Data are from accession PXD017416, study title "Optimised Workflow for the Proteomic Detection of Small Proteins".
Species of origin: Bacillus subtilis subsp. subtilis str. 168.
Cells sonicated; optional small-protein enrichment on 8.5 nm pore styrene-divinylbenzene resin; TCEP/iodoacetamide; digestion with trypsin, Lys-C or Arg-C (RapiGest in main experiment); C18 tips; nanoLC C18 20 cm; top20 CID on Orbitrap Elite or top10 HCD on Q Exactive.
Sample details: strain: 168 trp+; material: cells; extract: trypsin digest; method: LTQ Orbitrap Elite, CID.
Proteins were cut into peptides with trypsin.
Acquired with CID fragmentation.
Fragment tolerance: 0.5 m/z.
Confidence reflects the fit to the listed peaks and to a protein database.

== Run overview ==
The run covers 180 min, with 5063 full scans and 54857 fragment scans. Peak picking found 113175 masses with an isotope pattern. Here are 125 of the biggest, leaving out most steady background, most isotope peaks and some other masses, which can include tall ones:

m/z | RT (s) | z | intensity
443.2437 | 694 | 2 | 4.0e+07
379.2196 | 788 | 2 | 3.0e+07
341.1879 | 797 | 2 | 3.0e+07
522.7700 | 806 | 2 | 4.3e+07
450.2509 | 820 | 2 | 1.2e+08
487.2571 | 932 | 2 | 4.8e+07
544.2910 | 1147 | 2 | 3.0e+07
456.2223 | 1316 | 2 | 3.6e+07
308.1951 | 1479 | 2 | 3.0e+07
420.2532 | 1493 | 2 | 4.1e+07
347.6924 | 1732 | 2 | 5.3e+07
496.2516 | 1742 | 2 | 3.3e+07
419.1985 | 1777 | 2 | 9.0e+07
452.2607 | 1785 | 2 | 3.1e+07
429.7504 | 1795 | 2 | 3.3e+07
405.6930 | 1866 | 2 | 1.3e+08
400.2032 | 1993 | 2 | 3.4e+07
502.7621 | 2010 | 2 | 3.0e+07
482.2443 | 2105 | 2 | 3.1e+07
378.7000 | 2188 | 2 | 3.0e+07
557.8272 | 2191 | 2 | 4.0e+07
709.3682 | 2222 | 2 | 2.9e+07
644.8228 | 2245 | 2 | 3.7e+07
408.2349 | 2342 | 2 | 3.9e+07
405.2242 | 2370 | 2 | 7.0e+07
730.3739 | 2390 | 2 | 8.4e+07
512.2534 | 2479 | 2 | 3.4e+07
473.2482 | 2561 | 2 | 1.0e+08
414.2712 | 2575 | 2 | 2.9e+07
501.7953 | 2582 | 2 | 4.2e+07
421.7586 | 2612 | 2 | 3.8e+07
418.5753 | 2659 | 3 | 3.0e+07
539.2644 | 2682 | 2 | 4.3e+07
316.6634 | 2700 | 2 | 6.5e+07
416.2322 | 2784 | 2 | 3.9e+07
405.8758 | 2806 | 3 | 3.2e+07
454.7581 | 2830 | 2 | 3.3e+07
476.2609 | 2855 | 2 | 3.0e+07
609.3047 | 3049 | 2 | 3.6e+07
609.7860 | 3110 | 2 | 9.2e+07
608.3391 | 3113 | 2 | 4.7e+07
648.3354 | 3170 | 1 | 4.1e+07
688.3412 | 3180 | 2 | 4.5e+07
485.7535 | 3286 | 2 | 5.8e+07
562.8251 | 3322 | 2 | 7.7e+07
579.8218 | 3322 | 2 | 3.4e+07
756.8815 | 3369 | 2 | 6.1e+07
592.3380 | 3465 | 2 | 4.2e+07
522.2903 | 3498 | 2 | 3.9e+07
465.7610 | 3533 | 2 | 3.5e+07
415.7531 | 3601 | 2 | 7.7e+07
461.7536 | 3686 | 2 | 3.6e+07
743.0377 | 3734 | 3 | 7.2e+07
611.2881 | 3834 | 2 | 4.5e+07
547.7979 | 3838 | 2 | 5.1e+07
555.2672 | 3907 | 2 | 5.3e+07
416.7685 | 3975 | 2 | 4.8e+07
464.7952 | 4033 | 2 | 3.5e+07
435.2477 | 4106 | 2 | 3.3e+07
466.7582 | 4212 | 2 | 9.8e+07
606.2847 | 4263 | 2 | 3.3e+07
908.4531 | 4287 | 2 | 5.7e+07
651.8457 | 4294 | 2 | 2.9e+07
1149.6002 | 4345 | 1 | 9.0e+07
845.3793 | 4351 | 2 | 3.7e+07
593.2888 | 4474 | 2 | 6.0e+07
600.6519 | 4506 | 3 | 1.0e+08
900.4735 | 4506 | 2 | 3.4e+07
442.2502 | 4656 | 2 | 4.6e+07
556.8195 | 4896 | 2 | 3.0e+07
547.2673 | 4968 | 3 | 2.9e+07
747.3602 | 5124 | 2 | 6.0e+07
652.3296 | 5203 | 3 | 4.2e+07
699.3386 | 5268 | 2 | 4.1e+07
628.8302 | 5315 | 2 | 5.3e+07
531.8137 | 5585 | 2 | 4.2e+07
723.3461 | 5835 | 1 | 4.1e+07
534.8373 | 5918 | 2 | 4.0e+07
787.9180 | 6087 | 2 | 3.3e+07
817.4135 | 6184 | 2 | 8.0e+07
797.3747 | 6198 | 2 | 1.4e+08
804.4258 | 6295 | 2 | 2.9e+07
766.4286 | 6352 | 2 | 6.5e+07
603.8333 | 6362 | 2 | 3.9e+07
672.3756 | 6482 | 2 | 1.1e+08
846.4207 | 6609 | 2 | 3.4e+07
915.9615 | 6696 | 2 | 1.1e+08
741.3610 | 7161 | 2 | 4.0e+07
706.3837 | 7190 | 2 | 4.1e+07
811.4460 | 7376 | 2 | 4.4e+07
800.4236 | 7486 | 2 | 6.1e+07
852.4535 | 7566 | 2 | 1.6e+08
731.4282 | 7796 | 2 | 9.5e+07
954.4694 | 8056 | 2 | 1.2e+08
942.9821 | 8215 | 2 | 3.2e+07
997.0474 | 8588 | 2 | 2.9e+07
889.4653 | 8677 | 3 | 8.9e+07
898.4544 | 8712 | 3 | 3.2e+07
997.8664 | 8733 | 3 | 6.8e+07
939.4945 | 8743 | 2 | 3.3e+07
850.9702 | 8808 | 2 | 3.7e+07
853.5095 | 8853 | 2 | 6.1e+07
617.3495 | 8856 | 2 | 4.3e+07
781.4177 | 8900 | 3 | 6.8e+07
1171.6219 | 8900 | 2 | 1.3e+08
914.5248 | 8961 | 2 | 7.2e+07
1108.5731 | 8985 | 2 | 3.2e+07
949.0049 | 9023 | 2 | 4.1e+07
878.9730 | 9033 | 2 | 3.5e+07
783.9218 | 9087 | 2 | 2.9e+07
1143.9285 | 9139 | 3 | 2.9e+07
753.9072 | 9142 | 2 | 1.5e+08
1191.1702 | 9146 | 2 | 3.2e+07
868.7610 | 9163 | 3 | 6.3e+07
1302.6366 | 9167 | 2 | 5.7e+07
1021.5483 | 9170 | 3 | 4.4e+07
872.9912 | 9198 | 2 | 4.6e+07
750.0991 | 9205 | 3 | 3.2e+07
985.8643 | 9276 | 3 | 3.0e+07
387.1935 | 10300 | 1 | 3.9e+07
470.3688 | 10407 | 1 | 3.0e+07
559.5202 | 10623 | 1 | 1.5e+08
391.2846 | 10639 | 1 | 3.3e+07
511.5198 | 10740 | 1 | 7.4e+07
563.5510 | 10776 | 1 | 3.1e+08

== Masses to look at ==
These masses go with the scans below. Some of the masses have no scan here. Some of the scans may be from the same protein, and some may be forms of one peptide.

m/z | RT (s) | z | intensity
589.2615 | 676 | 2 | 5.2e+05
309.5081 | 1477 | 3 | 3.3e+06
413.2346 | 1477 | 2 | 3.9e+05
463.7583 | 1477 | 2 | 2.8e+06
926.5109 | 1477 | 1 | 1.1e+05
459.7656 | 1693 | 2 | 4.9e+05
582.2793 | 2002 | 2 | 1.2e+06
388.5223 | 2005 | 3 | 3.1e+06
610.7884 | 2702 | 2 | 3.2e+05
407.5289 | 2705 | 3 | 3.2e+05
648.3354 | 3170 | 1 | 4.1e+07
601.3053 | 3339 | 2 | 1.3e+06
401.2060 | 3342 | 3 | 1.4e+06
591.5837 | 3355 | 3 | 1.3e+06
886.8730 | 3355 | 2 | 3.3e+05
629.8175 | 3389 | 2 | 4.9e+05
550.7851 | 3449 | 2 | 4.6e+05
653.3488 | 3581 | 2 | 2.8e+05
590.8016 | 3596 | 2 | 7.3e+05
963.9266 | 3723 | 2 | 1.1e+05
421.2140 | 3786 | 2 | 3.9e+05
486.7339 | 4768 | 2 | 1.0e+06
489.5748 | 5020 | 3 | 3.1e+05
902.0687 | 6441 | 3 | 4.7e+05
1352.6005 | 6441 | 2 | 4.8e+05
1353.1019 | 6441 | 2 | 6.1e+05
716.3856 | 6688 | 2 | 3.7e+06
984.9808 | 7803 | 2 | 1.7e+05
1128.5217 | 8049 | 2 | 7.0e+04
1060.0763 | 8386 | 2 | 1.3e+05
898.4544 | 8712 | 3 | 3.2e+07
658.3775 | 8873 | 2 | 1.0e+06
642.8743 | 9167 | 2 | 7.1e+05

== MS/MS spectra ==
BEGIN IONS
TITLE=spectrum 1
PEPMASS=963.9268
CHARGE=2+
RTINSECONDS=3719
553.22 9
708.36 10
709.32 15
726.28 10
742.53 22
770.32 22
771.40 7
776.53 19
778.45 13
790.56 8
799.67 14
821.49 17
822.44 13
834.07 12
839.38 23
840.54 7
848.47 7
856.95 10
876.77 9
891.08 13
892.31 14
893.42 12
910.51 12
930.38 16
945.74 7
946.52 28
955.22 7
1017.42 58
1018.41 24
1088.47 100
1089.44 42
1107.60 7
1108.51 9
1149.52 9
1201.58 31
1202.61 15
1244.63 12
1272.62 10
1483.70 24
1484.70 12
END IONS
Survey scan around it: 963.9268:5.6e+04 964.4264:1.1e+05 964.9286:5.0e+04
Interpretation: TIDNPNAIASC[+57.0215]GC[+57.0215]GSSFR (firm, 99%)
Source protein: Uncharacterized protein SufA (sufA, O32113)
Annotated peaks:
  553.22 y5
  708.36 b7-H2O
  709.32 b7-NH3
  726.28 b7
  742.53 y14(2+)
  770.32 y7
  771.40 y7 M+1
  790.56 y15-H2O(2+)
  799.67 y15(2+)
  821.49 b8-H2O
  839.38 b8
  840.54 b8 M+1
  856.95 y16(2+)
  910.51 b9
  930.38 y8
  955.22 parent-H2O(2+)
  1017.42 y9
  1018.41 y9 M+1
  1088.47 y10
  1089.44 y10 M+1
  1201.58 y11
  1202.61 y11 M+1
  1272.62 y12
  1483.70 y14
  1484.70 y14 M+1

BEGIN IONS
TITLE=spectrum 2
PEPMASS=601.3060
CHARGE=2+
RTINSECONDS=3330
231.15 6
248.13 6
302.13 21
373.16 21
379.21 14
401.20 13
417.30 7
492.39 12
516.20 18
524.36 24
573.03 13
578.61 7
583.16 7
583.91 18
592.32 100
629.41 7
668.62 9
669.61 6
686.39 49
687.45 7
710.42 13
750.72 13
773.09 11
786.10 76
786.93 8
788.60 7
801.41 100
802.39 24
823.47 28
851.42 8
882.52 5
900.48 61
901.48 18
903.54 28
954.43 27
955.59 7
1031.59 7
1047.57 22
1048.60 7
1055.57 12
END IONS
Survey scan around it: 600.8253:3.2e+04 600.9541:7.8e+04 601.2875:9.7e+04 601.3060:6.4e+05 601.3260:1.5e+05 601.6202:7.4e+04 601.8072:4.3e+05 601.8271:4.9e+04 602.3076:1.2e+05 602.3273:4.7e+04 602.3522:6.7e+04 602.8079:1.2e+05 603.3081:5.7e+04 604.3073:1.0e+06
Interpretation: GPFVDGHLMTK (firm, 99%)
Source protein: Small ribosomal subunit protein uS19 (rpsS, P21476)
Annotated peaks:
  231.15 y2-NH3
  248.13 y2
  302.13 b3
  373.16 a4
  379.21 y3
  401.20 b4
  492.39 y4
  516.20 b5
  524.36 y9(2+)
  573.03 y10(2+)
  592.32 parent-H2O(2+)
  629.41 y5
  686.39 y6
  687.45 y6 M+1
  710.42 b7
  801.41 y7
  802.39 y7 M+1
  823.47 b8
  882.52 y8-H2O
  900.48 y8
  901.48 y8 M+1
  954.43 b9
  955.59 b9 M+1
  1047.57 y9
  1048.60 y9 M+1
  1055.57 b10

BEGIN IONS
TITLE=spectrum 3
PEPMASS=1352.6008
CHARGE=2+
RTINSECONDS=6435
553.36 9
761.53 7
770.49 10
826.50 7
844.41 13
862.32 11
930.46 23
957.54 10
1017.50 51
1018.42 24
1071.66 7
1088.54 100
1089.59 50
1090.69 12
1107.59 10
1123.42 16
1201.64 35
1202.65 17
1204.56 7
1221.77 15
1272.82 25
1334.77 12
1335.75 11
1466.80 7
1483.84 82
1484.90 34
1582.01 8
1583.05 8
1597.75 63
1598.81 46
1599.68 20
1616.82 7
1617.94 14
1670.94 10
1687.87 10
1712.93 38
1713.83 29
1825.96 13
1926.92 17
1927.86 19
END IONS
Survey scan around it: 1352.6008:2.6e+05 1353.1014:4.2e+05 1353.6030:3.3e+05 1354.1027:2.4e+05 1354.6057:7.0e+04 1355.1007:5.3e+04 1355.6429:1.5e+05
Relative to scan 1, the neutral mass is about 777.35 Da heavier. The peaks in common include scan 1's y5, y7, y8, y9, y10, y11, y12 and y14. Shifted by that mass: scan 1's b8 to 1616.82 (b16 here), b9 to 1687.87 (b17 here).
Interpretation: QSMLGGGFTIDNPNAIASC[+57.0215]GC[+57.0215]GSSFR (firm, 99%)
Source protein: Uncharacterized protein SufA (sufA, O32113)
Annotated peaks:
  553.36 y5
  761.53 b8-NH3
  770.49 y7
  930.46 y8
  1017.50 y9
  1018.42 y9 M+1
  1071.66 y10-NH3
  1088.54 y10
  1089.59 y10 M+1
  1107.59 b11
  1123.42 y22(2+)
  1201.64 y11
  1202.65 y11 M+1
  1204.56 b12-NH3
  1221.77 b12
  1272.82 y12
  1466.80 y14-NH3
  1483.84 y14
  1484.90 y14 M+1
  1597.75 y15
  1598.81 y15 M+1
  1616.82 b16
  1670.94 b17-NH3
  1687.87 b17
  1712.93 y16
  1713.83 y16 M+1
  1825.96 y17
  1926.92 y18
  1927.86 y18 M+1

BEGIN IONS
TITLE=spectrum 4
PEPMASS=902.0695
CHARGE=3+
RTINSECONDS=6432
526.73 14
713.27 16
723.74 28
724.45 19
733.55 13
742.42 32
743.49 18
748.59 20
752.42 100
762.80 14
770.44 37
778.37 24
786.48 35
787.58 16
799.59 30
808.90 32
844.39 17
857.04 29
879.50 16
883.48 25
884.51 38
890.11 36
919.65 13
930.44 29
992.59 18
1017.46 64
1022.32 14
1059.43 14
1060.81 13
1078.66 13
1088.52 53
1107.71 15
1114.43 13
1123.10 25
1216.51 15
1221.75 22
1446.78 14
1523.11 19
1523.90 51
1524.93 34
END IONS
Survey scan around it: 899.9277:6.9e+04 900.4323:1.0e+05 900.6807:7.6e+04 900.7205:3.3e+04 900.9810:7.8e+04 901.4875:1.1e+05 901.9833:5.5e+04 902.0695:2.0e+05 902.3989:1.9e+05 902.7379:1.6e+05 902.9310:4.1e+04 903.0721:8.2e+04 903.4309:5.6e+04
The same neutral mass as scan 3, in a different charge state and at about the same time. The peaks in common include that scan's b11, b12, y7, y8, y9, y10 and y22(2+).
Interpretation: QSMLGGGFTIDNPNAIASC[+57.0215]GC[+57.0215]GSSFR (good, 90%)
Source protein: Uncharacterized protein SufA (sufA, O32113)
Annotated peaks:
  713.27 y6
  733.55 y14-H2O(2+)
  742.42 y14(2+)
  752.42 b15(2+)
  770.44 y7
  778.37 b8
  799.59 y15(2+)
  808.90 b16(2+)
  844.39 b17(2+)
  857.04 y16(2+)
  879.50 b9
  930.44 y8
  992.59 b10
  1017.46 y9
  1088.52 y10
  1107.71 b11
  1123.10 y22(2+)
  1221.75 b12

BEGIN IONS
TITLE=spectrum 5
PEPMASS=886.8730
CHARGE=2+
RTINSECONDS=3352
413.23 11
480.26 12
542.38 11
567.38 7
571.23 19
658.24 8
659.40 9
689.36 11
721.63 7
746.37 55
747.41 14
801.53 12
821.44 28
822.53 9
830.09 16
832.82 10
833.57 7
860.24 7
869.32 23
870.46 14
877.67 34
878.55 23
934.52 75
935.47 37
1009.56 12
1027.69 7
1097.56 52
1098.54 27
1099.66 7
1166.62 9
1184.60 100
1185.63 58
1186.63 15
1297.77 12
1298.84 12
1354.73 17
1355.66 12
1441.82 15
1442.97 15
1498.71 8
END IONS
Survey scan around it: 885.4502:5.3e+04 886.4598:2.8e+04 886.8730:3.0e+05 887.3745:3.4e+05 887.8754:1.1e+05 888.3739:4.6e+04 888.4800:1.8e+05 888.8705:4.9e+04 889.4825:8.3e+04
Interpretation: GGGC[+57.0215]SGLSYGMGFEHEK (firm, 99%)
Source protein: Uncharacterized protein SufA (sufA, O32113)
Annotated peaks:
  413.23 y3
  542.38 y4
  571.23 b7-H2O
  658.24 b8-H2O
  689.36 y5
  721.63 y13(2+)
  746.37 y6
  747.41 y6 M+1
  801.53 y14(2+)
  821.44 b9-H2O
  822.53 b9-H2O M+1
  830.09 y15(2+)
  934.52 y8
  935.47 y8 M+1
  1009.56 b11-H2O
  1027.69 b11
  1097.56 y9
  1098.54 y9 M+1
  1166.62 y10-H2O
  1184.60 y10
  1185.63 y10 M+1
  1297.77 y11
  1298.84 y11 M+1
  1354.73 y12
  1355.66 y12 M+1
  1441.82 y13
  1442.97 y13 M+1

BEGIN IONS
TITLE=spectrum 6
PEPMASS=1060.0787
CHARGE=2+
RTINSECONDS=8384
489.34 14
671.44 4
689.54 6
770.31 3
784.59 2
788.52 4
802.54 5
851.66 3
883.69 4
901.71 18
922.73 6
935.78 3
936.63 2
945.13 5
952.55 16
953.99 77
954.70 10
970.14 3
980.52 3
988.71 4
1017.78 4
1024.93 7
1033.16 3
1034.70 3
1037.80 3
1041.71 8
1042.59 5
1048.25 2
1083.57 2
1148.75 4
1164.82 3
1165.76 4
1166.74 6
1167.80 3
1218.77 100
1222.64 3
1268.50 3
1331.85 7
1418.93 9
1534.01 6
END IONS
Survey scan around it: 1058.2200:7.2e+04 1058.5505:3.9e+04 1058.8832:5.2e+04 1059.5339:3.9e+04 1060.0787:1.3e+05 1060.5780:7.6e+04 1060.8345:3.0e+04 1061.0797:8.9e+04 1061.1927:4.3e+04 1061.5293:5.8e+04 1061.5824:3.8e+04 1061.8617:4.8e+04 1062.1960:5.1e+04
Interpretation: LVPYLDSLPAQASSFAAQLK (good, 90%)
Source protein: Multidrug transporter protein MdtP (mdtP, O32182)
Annotated peaks:
  788.52 b7
  851.66 y8
  883.69 b8-H2O
  901.71 b8
  922.73 y9
  953.99 y18(2+)
  1041.71 a10
  1218.77 y12
  1331.85 y13
  1418.93 y14
  1534.01 y15

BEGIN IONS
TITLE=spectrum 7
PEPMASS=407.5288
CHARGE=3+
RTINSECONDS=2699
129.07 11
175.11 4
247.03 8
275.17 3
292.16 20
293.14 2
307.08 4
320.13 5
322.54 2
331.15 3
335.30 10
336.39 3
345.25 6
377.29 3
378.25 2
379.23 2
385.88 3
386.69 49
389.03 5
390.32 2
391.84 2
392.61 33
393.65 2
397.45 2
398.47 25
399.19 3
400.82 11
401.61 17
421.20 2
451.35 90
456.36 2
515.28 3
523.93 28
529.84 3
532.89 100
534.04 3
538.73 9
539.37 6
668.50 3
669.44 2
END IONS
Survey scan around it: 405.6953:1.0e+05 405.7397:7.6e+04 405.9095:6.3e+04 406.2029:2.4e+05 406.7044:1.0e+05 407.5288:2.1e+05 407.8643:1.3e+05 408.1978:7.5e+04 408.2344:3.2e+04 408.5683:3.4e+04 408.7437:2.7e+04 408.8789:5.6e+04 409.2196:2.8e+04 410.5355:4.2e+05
Interpretation: [+57.0215]-VYTMHEIDR (good, 85%)
Source protein: Arginase (rocF, P39138)
Annotated peaks:
  129.07 a1
  175.11 y1
  292.16 a2
  320.13 b2
  335.30 y5(2+)
  345.25 b5(2+)
  400.82 y6(2+) or b6-H2O(2+)
  401.61 parent-H2O(3+)
  451.35 y7(2+)
  523.93 b8(2+) or y8-H2O(2+)
  532.89 y8(2+)

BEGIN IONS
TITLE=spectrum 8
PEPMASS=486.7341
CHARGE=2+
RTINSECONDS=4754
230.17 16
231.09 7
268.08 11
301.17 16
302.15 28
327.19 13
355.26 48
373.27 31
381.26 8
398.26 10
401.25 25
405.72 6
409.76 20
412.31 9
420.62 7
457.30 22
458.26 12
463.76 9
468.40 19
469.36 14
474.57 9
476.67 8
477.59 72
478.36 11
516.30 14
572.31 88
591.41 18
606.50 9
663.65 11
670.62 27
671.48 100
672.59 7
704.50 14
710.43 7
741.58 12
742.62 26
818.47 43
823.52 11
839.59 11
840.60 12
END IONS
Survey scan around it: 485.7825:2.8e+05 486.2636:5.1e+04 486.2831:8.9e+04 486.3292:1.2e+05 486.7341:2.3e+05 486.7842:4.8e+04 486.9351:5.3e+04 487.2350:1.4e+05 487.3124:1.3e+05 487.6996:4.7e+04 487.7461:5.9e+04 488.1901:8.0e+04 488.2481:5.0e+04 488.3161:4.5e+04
Compared with scan 2, the neutral mass is about 229.14 Da lighter. Shared peaks include that scan's b3, b4, b5, b7 and b8. Moved by the same mass, divided by the ion's charge: scan 2's y6 to 457.30 (y4 here), y7 to 572.31 (y5 here), y8 to 671.48 (y6 here), y9 to 818.47 (y7 here), y9(2+) to 409.76 (y7(2+) here).
Interpretation: GPFVDGHLM (firm, 99%)
Source protein: Small ribosomal subunit protein uS19 (rpsS, P21476)
Annotated peaks:
  302.15 b3
  401.25 b4
  409.76 y7(2+)
  412.31 b8(2+)
  457.30 y4
  477.59 parent-H2O(2+)
  516.30 b5
  572.31 y5
  671.48 y6
  672.59 y6 M+1
  710.43 b7
  818.47 y7
  823.52 b8

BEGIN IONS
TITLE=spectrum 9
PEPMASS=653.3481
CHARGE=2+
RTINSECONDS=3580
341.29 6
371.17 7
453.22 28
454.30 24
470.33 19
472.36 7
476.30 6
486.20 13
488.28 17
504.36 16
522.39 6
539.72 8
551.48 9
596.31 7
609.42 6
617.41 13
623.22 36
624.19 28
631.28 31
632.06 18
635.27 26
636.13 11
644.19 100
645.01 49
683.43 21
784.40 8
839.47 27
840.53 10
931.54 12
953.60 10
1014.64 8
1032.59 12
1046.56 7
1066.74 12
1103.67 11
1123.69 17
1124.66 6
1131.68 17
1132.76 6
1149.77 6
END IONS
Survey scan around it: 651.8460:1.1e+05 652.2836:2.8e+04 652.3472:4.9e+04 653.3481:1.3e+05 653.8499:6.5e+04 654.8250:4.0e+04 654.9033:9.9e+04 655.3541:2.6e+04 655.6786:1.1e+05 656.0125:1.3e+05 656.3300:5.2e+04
Interpretation: [+26.0157]-RGGGISETFTVR (fair, 80%)
Source protein: Large ribosomal subunit protein bL19 (rplS, O31742), if the peptide is right
Annotated peaks:
  504.36 y4-H2O
  522.39 y4
  644.19 parent-H2O(2+)
  683.43 b7
  784.40 b8
  839.47 y7
  840.53 y7 M+1
  931.54 b9
  1014.64 b10-H2O
  1032.59 b10
  1066.74 y10
  1103.67 a11
  1123.69 y11
  1124.66 y11 M+1
  1131.68 b11
  1132.76 b11 M+1

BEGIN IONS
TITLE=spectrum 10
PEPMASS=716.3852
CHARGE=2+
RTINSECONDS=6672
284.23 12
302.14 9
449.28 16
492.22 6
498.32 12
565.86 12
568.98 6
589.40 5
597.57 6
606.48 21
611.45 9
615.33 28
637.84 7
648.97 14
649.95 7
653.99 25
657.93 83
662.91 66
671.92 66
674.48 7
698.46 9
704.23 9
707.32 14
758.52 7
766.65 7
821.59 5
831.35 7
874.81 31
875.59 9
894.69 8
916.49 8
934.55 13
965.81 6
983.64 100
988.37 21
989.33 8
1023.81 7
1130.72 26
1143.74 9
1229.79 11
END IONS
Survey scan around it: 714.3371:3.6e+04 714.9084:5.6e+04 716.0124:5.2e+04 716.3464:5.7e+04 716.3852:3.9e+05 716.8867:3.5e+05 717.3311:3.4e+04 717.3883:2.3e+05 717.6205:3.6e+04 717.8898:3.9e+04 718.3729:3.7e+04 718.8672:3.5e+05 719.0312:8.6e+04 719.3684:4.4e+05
Interpretation: STIFPQFIGHTIA (firm, 99%)
Source protein: Small ribosomal subunit protein uS19 (rpsS, P21476)
Annotated peaks:
  284.23 b3-H2O
  302.14 b3
  449.28 b4
  492.22 y9(2+)
  498.32 y5
  565.86 y10(2+)
  611.45 y6
  615.33 b11(2+)
  662.91 b12-H2O(2+)
  671.92 b12(2+)
  674.48 b6
  707.32 parent-H2O(2+)
  758.52 y7
  821.59 b7
  916.49 b8-H2O
  934.55 b8
  983.64 y9
  1130.72 y10
  1229.79 b11

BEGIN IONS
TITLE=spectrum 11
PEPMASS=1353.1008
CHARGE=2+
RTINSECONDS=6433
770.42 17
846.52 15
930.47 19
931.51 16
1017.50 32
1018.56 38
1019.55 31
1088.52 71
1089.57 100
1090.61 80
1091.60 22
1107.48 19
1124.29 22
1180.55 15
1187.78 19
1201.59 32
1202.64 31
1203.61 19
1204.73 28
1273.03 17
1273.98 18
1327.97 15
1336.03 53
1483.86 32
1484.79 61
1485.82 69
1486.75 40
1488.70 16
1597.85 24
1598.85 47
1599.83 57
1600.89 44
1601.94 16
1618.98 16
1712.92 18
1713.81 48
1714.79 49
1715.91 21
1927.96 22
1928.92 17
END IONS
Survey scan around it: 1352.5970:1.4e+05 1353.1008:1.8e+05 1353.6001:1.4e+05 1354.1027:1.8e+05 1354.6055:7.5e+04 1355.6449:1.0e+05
Interpretation: QSMLGGGFTIDNPNAIASC[+57.0215]GC[+57.0215]GSSFR as its M+1 isotope (fair, 80%); alternatively QSMLGGGFTIDNPN[+0.9840]AIASC[+57.0215]GC[+57.0215]GSSFR (speculative, 10%)
A deamidated peptide is hard to tell from a heavier isotope of the unmodified one.
Source protein: Uncharacterized protein SufA (sufA, O32113)
Annotated peaks under the best match:
  770.42 y7
  930.47 y8
  1017.50 y9
  1088.52 y10
  1089.57 b11-H2O
  1090.61 b11-H2O M+1
  1107.48 b11
  1201.59 y11
  1204.73 b12-NH3
  1483.86 y14
  1485.82 b15-H2O
  1486.75 b15-H2O M+1
  1597.85 y15
  1598.85 b16-H2O
  1712.92 y16

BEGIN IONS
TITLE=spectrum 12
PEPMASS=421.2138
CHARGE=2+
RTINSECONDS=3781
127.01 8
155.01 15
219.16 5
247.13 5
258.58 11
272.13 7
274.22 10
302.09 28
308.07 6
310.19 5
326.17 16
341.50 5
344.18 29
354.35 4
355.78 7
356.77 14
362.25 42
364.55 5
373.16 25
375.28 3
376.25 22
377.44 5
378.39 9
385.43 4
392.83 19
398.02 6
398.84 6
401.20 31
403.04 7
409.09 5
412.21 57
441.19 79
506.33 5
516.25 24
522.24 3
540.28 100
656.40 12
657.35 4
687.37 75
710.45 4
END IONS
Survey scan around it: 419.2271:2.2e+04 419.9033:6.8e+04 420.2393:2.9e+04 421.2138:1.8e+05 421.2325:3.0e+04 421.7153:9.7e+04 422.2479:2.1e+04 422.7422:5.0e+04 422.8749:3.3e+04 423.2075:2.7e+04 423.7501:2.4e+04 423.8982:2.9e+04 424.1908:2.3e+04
Against scan 8, the neutral mass is about 131.04 Da lighter. Recurring here: scan 8's b3, b4, b5 and b7. Shifted by that mass, divided by the ion's charge: scan 8's y4 to 326.17 (y3 here), y5 to 441.19 (y4 here), y6 to 540.28 (y5 here), y7 to 687.37 (y6 here), y7(2+) to 344.18 (y6(2+) here).
Interpretation: GPFVDGHL (firm, 99%)
Source protein: Small ribosomal subunit protein uS19 (rpsS, P21476)
Annotated peaks:
  127.01 a2
  155.01 b2
  274.22 a3
  302.09 b3
  308.07 y3-H2O
  326.17 y3
  344.18 y6(2+)
  392.83 y7(2+)
  401.20 b4
  412.21 parent-H2O(2+)
  441.19 y4
  516.25 b5
  522.24 y5-H2O
  540.28 y5
  687.37 y6
  710.45 b7

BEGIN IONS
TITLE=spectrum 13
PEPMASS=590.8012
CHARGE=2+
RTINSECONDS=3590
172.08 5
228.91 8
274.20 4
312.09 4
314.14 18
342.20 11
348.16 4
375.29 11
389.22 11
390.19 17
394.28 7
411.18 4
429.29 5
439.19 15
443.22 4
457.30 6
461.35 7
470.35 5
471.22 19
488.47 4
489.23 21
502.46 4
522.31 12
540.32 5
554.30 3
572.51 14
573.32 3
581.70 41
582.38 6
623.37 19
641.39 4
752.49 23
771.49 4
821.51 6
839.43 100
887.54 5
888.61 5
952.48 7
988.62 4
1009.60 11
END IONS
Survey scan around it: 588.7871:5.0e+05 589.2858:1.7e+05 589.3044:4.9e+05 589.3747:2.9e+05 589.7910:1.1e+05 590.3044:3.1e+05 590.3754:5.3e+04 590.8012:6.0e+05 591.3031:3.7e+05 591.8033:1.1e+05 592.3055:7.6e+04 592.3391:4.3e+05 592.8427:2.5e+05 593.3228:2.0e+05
Interpretation: [+57.0215]-GGGISETFTVR (fair, 70%)
Source protein: Large ribosomal subunit protein bL19 (rplS, O31742), if the peptide is right
Annotated peaks:
  172.08 b2
  274.20 y2
  314.14 a4
  342.20 b4
  375.29 y3
  411.18 b5-H2O
  429.29 b5
  522.31 y4
  540.32 b6-H2O
  581.70 parent-H2O(2+)
  623.37 y5
  641.39 b7-H2O
  752.49 y6
  821.51 y7-H2O
  839.43 y7
  952.48 y8
  988.62 b10-H2O
  1009.60 y9

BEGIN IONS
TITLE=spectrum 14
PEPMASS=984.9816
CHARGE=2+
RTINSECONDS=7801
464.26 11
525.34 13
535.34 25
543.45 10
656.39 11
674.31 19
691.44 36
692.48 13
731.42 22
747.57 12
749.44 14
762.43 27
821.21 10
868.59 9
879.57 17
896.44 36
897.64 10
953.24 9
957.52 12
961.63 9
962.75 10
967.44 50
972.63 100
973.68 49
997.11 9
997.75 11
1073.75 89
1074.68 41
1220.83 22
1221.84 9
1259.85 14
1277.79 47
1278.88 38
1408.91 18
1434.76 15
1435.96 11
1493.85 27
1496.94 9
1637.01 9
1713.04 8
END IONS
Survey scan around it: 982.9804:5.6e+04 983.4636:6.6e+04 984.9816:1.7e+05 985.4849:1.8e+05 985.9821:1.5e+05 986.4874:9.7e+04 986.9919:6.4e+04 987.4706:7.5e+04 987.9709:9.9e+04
Interpretation: no peptide assigned

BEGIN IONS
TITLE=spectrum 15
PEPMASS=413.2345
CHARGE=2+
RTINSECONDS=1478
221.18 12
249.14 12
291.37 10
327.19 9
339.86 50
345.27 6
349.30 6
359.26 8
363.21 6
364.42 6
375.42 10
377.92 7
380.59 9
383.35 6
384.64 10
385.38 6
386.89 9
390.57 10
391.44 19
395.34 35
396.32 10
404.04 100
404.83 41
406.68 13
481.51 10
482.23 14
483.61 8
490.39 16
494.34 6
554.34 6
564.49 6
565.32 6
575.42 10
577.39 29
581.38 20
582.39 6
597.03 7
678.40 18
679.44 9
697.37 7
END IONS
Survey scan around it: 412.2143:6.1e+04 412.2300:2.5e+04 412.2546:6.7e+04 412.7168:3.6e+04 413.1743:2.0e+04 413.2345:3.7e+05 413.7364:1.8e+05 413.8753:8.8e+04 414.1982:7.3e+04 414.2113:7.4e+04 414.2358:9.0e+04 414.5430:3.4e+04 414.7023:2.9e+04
Interpretation: FPVHTPK (firm, 99%)
Source protein: Large ribosomal subunit protein bL19 (rplS, O31742)
Annotated peaks:
  291.37 y5(2+)
  327.19 y3-H2O or b3-NH3
  339.86 y6(2+)
  345.27 y3
  404.04 parent-H2O(2+)
  482.23 y4
  554.34 a5
  581.38 y5
  678.40 y6

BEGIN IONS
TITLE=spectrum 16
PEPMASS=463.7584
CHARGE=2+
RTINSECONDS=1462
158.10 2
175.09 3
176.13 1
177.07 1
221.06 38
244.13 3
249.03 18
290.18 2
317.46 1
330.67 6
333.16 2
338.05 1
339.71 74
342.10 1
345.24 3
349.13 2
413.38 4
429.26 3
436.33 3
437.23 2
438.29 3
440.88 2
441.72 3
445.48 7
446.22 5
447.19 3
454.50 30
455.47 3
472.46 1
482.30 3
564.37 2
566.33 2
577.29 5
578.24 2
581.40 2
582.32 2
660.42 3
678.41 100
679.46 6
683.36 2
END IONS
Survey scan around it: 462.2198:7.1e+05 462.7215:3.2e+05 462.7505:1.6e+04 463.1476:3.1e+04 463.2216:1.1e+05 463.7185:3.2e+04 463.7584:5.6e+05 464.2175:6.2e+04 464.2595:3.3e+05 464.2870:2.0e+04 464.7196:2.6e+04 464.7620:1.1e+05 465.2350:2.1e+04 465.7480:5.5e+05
Relative to scan 15, the neutral mass is about 101.05 Da heavier. The two peak together, so the shorter may have broken off the longer in the ion source. Shared peaks include scan 15's y3, y4, y5, y6 and y6(2+).
Interpretation: TFPVHTPK (firm, 99%)
Source protein: Large ribosomal subunit protein bL19 (rplS, O31742)
Annotated peaks:
  221.06 a2
  244.13 y2
  249.03 b2
  339.71 y6(2+)
  345.24 y3
  413.38 y7(2+)
  454.50 parent-H2O(2+)
  482.30 y4
  581.40 y5
  660.42 y6-H2O
  678.41 y6
  679.46 y6 M+1
  683.36 b6

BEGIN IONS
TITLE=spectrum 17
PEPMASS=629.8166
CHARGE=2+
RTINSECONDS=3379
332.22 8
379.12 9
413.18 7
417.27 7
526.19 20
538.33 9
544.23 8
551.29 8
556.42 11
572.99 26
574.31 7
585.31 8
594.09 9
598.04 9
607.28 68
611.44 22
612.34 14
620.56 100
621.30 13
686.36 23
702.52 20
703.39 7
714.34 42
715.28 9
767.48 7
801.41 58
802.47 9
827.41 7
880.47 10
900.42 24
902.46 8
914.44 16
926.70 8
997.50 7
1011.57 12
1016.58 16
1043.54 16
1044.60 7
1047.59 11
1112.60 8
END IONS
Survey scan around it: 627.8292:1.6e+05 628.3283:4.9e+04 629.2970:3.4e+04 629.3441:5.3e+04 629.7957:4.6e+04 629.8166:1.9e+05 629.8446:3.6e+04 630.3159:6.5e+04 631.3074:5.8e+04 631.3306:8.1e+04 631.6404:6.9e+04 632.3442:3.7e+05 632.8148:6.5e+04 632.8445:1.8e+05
Relative to scan 2, this peptide measures about 57.02 Da heavier. The peaks in common include scan 2's y3, y6, y7, y8, y9 and y10(2+). Moved by the same mass: scan 2's b7 to 767.48, b8 to 880.47, b9 to 1011.57, b10 to 1112.60.
Interpretation: [+57.0215]-GPFVDGHLMTK (fair, 70%)
Source protein: Small ribosomal subunit protein uS19 (rpsS, P21476), if the peptide is right
Annotated peaks:
  379.12 y3
  572.99 y10(2+)
  620.56 parent-H2O(2+)
  686.36 y6
  767.48 b7
  801.41 y7
  802.47 y7 M+1
  880.47 b8
  900.42 y8
  1011.57 b9
  1047.59 y9
  1112.60 b10

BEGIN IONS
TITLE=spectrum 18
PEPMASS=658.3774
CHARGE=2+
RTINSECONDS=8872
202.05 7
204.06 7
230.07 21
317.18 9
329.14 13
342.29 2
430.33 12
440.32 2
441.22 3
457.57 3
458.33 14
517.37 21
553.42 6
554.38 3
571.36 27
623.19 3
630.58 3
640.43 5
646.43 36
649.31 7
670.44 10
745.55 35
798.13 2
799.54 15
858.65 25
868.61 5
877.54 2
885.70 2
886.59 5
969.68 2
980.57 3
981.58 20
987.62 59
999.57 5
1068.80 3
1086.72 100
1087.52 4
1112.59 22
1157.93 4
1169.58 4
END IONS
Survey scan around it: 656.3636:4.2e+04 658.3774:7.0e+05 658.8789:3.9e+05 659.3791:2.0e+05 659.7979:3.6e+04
Interpretation: [+57.0215]-TAVELVESLLGK (tentative, 55%)
Source protein: Arginase (rocF, P39138), if the peptide is right
Annotated peaks:
  202.05 a2
  204.06 y2
  230.07 b2
  317.18 y3
  329.14 b3
  430.33 y4
  440.32 b4-H2O
  441.22 b4-NH3
  458.33 b4
  517.37 y5
  553.42 b5-H2O
  571.36 b5
  646.43 y6
  670.44 b6
  745.55 y7
  799.54 b7
  858.65 y8
  868.61 b8-H2O
  886.59 b8
  969.68 y9-H2O
  981.58 b9-H2O
  987.62 y9
  999.57 b9
  1068.80 y10-H2O
  1086.72 y10
  1087.52 y10 M+1
  1112.59 b10
  1169.58 b11

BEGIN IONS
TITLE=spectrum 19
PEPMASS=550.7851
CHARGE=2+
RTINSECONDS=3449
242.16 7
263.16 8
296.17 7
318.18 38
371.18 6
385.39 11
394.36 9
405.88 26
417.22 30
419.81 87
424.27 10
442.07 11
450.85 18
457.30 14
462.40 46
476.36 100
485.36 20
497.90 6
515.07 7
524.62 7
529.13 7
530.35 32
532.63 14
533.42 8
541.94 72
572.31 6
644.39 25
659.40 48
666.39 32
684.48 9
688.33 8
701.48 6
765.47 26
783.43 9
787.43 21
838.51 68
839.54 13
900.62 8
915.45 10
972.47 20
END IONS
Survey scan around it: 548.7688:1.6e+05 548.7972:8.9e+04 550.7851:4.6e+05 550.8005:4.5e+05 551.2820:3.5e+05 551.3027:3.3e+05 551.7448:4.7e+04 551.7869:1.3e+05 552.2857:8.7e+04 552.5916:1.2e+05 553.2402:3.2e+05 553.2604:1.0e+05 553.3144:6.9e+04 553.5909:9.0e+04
Relative to scan 8, the neutral mass is about 128.10 Da heavier. The peaks in common include that scan's y4 and y5. Shifted by that mass, divided by the ion's charge: that scan's b5 to 644.39 (b6 here), b7 to 838.51 (b8 here), b8(2+) to 476.36 (b9(2+) here).
Interpretation: KGPFVDGHLM (good, 90%)
Source protein: Small ribosomal subunit protein uS19 (rpsS, P21476)
Annotated peaks:
  263.16 y2
  419.81 b8(2+)
  457.30 y4
  476.36 b9(2+)
  541.94 parent-H2O(2+)
  572.31 y5
  644.39 b6
  701.48 b7
  838.51 b8
  839.54 b8 M+1
  915.45 y8
  972.47 y9

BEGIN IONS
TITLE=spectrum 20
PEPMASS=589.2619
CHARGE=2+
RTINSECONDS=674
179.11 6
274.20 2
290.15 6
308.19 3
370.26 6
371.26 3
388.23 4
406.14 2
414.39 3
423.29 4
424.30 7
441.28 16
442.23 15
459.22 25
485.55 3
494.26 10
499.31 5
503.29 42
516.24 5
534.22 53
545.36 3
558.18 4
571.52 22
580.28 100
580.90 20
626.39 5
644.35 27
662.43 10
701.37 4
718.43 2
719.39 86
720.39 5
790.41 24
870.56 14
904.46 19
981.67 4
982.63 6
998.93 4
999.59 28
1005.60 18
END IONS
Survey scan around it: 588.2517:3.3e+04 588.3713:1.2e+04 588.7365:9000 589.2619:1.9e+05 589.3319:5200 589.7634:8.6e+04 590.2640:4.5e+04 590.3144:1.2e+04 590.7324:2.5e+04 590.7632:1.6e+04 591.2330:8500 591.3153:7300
Interpretation: TATNAGKPEEC[+57.0215] (firm, 99%)
Source protein: Uncharacterized protein SufA (sufA, O32113)
Annotated peaks:
  179.11 y1
  274.20 b3
  290.15 y2-H2O
  308.19 y2
  370.26 b4-H2O
  388.23 b4
  441.28 b5-H2O
  459.22 b5
  494.26 y9-H2O(2+)
  499.31 b6-NH3
  503.29 y9(2+)
  534.22 y4
  580.28 parent-H2O(2+)
  626.39 b7-H2O
  644.35 b7
  662.43 y5
  701.37 y6-H2O
  719.39 y6
  720.39 y6 M+1
  790.41 y7
  870.56 b9
  904.46 y8
  981.67 b10-H2O
  982.63 b10-NH3
  999.59 b10
  1005.60 y9

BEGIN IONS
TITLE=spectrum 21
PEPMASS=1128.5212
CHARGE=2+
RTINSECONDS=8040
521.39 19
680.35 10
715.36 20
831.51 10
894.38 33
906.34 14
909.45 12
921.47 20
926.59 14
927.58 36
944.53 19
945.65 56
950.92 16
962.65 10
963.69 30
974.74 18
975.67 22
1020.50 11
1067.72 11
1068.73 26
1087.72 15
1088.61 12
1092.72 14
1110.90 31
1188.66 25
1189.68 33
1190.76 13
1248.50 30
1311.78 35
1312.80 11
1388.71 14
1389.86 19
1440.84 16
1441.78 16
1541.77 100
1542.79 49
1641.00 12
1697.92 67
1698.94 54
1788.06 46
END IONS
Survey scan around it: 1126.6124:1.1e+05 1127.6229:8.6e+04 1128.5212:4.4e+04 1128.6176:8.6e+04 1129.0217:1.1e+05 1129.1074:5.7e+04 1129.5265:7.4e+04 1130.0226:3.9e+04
Interpretation: SENDIGVTEDQFDDAVNFLK (firm, 99%)
Source protein: Uncharacterized protein YjcQ (yjcQ, O31639)
Annotated peaks:
  521.39 y4
  715.36 b7
  906.34 y16(2+)
  921.47 y8
  927.58 b9-H2O
  945.65 b9
  963.69 y17(2+)
  1020.50 y18(2+)
  1068.73 y9
  1188.66 b11
  1311.78 y11
  1312.80 y11 M+1
  1440.84 y12
  1441.78 y12 M+1
  1541.77 y13
  1542.79 y13 M+1
  1641.00 y14
  1697.92 y15
  1698.94 y15 M+1

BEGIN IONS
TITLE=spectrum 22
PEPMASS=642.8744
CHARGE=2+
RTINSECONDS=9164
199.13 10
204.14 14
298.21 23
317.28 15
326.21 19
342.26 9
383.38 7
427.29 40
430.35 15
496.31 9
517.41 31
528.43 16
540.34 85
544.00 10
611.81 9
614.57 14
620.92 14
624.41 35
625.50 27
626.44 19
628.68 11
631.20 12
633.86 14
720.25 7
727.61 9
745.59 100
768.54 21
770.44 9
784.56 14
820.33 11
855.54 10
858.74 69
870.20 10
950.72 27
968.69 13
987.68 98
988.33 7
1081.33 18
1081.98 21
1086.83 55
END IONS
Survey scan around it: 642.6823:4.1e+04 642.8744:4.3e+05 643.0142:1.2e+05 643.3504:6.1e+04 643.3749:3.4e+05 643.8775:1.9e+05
Interpretation: [+26.0157]-TAVELVESLLGK (good, 90%)
Source protein: Arginase (rocF, P39138)
Annotated peaks:
  199.13 b2
  204.14 y2
  298.21 b3
  317.28 y3
  427.29 b4
  430.35 y4
  517.41 y5
  540.34 b5
  544.00 y10(2+)
  633.86 parent-H2O(2+)
  745.59 y7
  768.54 b7
  855.54 b8
  858.74 y8
  968.69 b9
  987.68 y9
  1086.83 y10

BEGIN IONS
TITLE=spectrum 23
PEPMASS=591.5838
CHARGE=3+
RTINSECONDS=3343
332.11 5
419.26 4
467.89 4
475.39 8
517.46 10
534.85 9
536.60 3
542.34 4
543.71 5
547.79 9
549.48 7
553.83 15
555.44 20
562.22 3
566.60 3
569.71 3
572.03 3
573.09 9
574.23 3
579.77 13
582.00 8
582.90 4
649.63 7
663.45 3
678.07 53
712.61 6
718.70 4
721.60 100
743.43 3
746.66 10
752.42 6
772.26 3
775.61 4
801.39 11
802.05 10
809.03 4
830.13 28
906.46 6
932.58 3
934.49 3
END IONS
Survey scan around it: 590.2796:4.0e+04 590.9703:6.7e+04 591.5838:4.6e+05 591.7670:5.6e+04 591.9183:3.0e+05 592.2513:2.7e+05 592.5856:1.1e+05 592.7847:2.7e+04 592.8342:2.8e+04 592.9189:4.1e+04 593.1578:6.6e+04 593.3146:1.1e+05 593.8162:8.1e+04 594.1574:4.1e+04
The same neutral mass as scan 5, at another charge and at about the same time. Recurring here: scan 5's y4, y8, y13(2+), y14(2+) and y15(2+).
Interpretation: GGGC[+57.0215]SGLSYGMGFEHEK (firm, 99%)
Source protein: Uncharacterized protein SufA (sufA, O32113)
Annotated peaks:
  332.11 b4
  419.26 b5
  467.89 y8(2+)
  534.85 y14(3+)
  542.34 y4
  547.79 y15-H2O(3+)
  549.48 y9(2+)
  553.83 y15(3+)
  678.07 y12(2+)
  721.60 y13(2+)
  801.39 y14(2+)
  830.13 y15(2+)
  934.49 y8

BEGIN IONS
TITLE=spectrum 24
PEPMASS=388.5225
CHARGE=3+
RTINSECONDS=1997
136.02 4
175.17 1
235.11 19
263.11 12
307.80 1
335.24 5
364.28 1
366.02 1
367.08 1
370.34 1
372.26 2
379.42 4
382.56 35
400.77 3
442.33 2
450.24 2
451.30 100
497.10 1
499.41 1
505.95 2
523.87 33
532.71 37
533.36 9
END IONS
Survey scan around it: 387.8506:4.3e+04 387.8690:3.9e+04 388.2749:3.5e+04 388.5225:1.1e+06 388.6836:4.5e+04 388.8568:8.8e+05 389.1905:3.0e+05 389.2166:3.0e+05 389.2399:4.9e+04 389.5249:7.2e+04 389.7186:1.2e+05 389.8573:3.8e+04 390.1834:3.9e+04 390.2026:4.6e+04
Relative to scan 7, the neutral mass is about 57.02 Da lighter. The peaks in common include scan 7's y5(2+), y7(2+) and y8(2+). Moved by the same mass: scan 7's b2 to 263.11.
Interpretation: VYTMHEIDR (firm, 99%)
Source protein: Arginase (rocF, P39138)
Annotated peaks:
  136.02 immonium Y
  235.11 a2
  263.11 b2
  335.24 y5(2+)
  382.56 parent-H2O(3+)
  400.77 y6(2+)
  442.33 y7-H2O(2+)
  451.30 y7(2+)
  523.87 y8-H2O(2+)
  532.71 y8(2+)

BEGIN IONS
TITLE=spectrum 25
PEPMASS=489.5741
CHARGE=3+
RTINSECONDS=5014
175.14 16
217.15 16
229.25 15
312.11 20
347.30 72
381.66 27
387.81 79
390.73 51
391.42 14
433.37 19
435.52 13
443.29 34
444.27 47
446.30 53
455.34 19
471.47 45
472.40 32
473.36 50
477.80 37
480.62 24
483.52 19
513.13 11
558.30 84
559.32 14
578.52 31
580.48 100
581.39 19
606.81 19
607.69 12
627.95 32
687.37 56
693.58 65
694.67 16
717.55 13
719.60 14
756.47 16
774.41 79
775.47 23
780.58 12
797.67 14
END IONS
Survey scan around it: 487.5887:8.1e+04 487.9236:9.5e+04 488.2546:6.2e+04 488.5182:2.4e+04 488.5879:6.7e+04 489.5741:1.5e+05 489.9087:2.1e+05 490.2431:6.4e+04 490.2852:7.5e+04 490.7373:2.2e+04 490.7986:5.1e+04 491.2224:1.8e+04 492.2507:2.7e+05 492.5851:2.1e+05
Interpretation: HVPVFISEDMVGH (firm, 99%)
Source protein: Small ribosomal subunit protein uS19 (rpsS, P21476)
Annotated peaks:
  217.15 b4(2+)
  312.11 y3
  347.30 b6(2+)
  387.81 y7(2+)
  390.73 b7(2+)
  433.37 b4
  435.52 y8-H2O(2+)
  443.29 y4
  444.27 y8(2+)
  455.34 b8(2+)
  513.13 b9(2+)
  558.30 y5
  559.32 y5 M+1
  578.52 b10(2+)
  580.48 b5
  581.39 b5 M+1
  627.95 b11(2+)
  687.37 y6
  693.58 b6
  694.67 b6 M+1
  774.41 y7
  775.47 y7 M+1
  780.58 b7

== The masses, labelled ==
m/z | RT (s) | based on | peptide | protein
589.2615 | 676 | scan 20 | TATNAGKPEEC[+57.0215] | sufA
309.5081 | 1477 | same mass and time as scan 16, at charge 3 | TFPVHTPK | rplS
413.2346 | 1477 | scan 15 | FPVHTPK | rplS
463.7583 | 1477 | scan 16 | TFPVHTPK | rplS
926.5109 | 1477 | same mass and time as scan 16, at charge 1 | TFPVHTPK | rplS
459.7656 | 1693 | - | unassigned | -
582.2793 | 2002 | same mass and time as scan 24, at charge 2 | VYTMHEIDR | rocF
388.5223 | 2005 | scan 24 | VYTMHEIDR | rocF
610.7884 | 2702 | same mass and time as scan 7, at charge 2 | [+57.0215]-VYTMHEIDR | rocF
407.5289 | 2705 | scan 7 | [+57.0215]-VYTMHEIDR | rocF
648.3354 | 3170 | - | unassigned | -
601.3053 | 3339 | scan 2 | GPFVDGHLMTK | rpsS
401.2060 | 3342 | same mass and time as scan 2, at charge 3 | GPFVDGHLMTK | rpsS
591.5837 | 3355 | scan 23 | GGGC[+57.0215]SGLSYGMGFEHEK | sufA
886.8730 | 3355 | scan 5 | GGGC[+57.0215]SGLSYGMGFEHEK | sufA
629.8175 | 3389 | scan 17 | [+57.0215]-GPFVDGHLMTK (uncertain) | rpsS, if the peptide is right
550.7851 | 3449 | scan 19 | KGPFVDGHLM | rpsS
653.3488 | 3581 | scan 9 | [+26.0157]-RGGGISETFTVR (uncertain) | rplS, if the peptide is right
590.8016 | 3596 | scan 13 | [+57.0215]-GGGISETFTVR (uncertain) | rplS, if the peptide is right
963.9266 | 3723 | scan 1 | TIDNPNAIASC[+57.0215]GC[+57.0215]GSSFR | sufA
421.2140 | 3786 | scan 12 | GPFVDGHL | rpsS
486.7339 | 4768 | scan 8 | GPFVDGHLM | rpsS
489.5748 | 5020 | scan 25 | HVPVFISEDMVGH | rpsS
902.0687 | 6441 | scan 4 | QSMLGGGFTIDNPNAIASC[+57.0215]GC[+57.0215]GSSFR | sufA
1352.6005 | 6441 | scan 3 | QSMLGGGFTIDNPNAIASC[+57.0215]GC[+57.0215]GSSFR | sufA
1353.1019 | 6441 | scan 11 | QSMLGGGFTIDNPNAIASC[+57.0215]GC[+57.0215]GSSFR as its M+1 isotope (uncertain) | sufA
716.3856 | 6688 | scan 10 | STIFPQFIGHTIA | rpsS
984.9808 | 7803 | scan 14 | unassigned | -
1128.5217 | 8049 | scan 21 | SENDIGVTEDQFDDAVNFLK | yjcQ
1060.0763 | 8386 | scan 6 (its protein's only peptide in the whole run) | LVPYLDSLPAQASSFAAQLK | mdtP (rests on one peptide)
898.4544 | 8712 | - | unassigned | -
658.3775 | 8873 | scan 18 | [+57.0215]-TAVELVESLLGK (uncertain) | rocF, if the peptide is right
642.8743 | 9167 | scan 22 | [+26.0157]-TAVELVESLLGK | rocF

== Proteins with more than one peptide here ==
- Scans 1, 3, 4, 5, 11, 20 and 23: 4 peptides of Uncharacterized protein SufA (sufA, O32113). These scans cover residues 35-51 and 84-120 of its 120 residues.
- Scans 2, 8, 10, 12, 19 and 25: 6 peptides of Small ribosomal subunit protein uS19 (rpsS, P21476). These scans cover residues 7-18, 38-50 and 57-69 of its 92 residues. Scan 17 may belong here too.
- Scans 7, 22 and 24: 2 peptides of Arginase (rocF, P39138). These scans cover residues 190-198 and 282-293 of its 296 residues. Scan 18 may belong here too.
- Scans 15 and 16: 2 peptides of Large ribosomal subunit protein bL19 (rplS, O31742). These scans cover residues 73-80 of its 115 residues. Scans 9 and 13 may belong here too.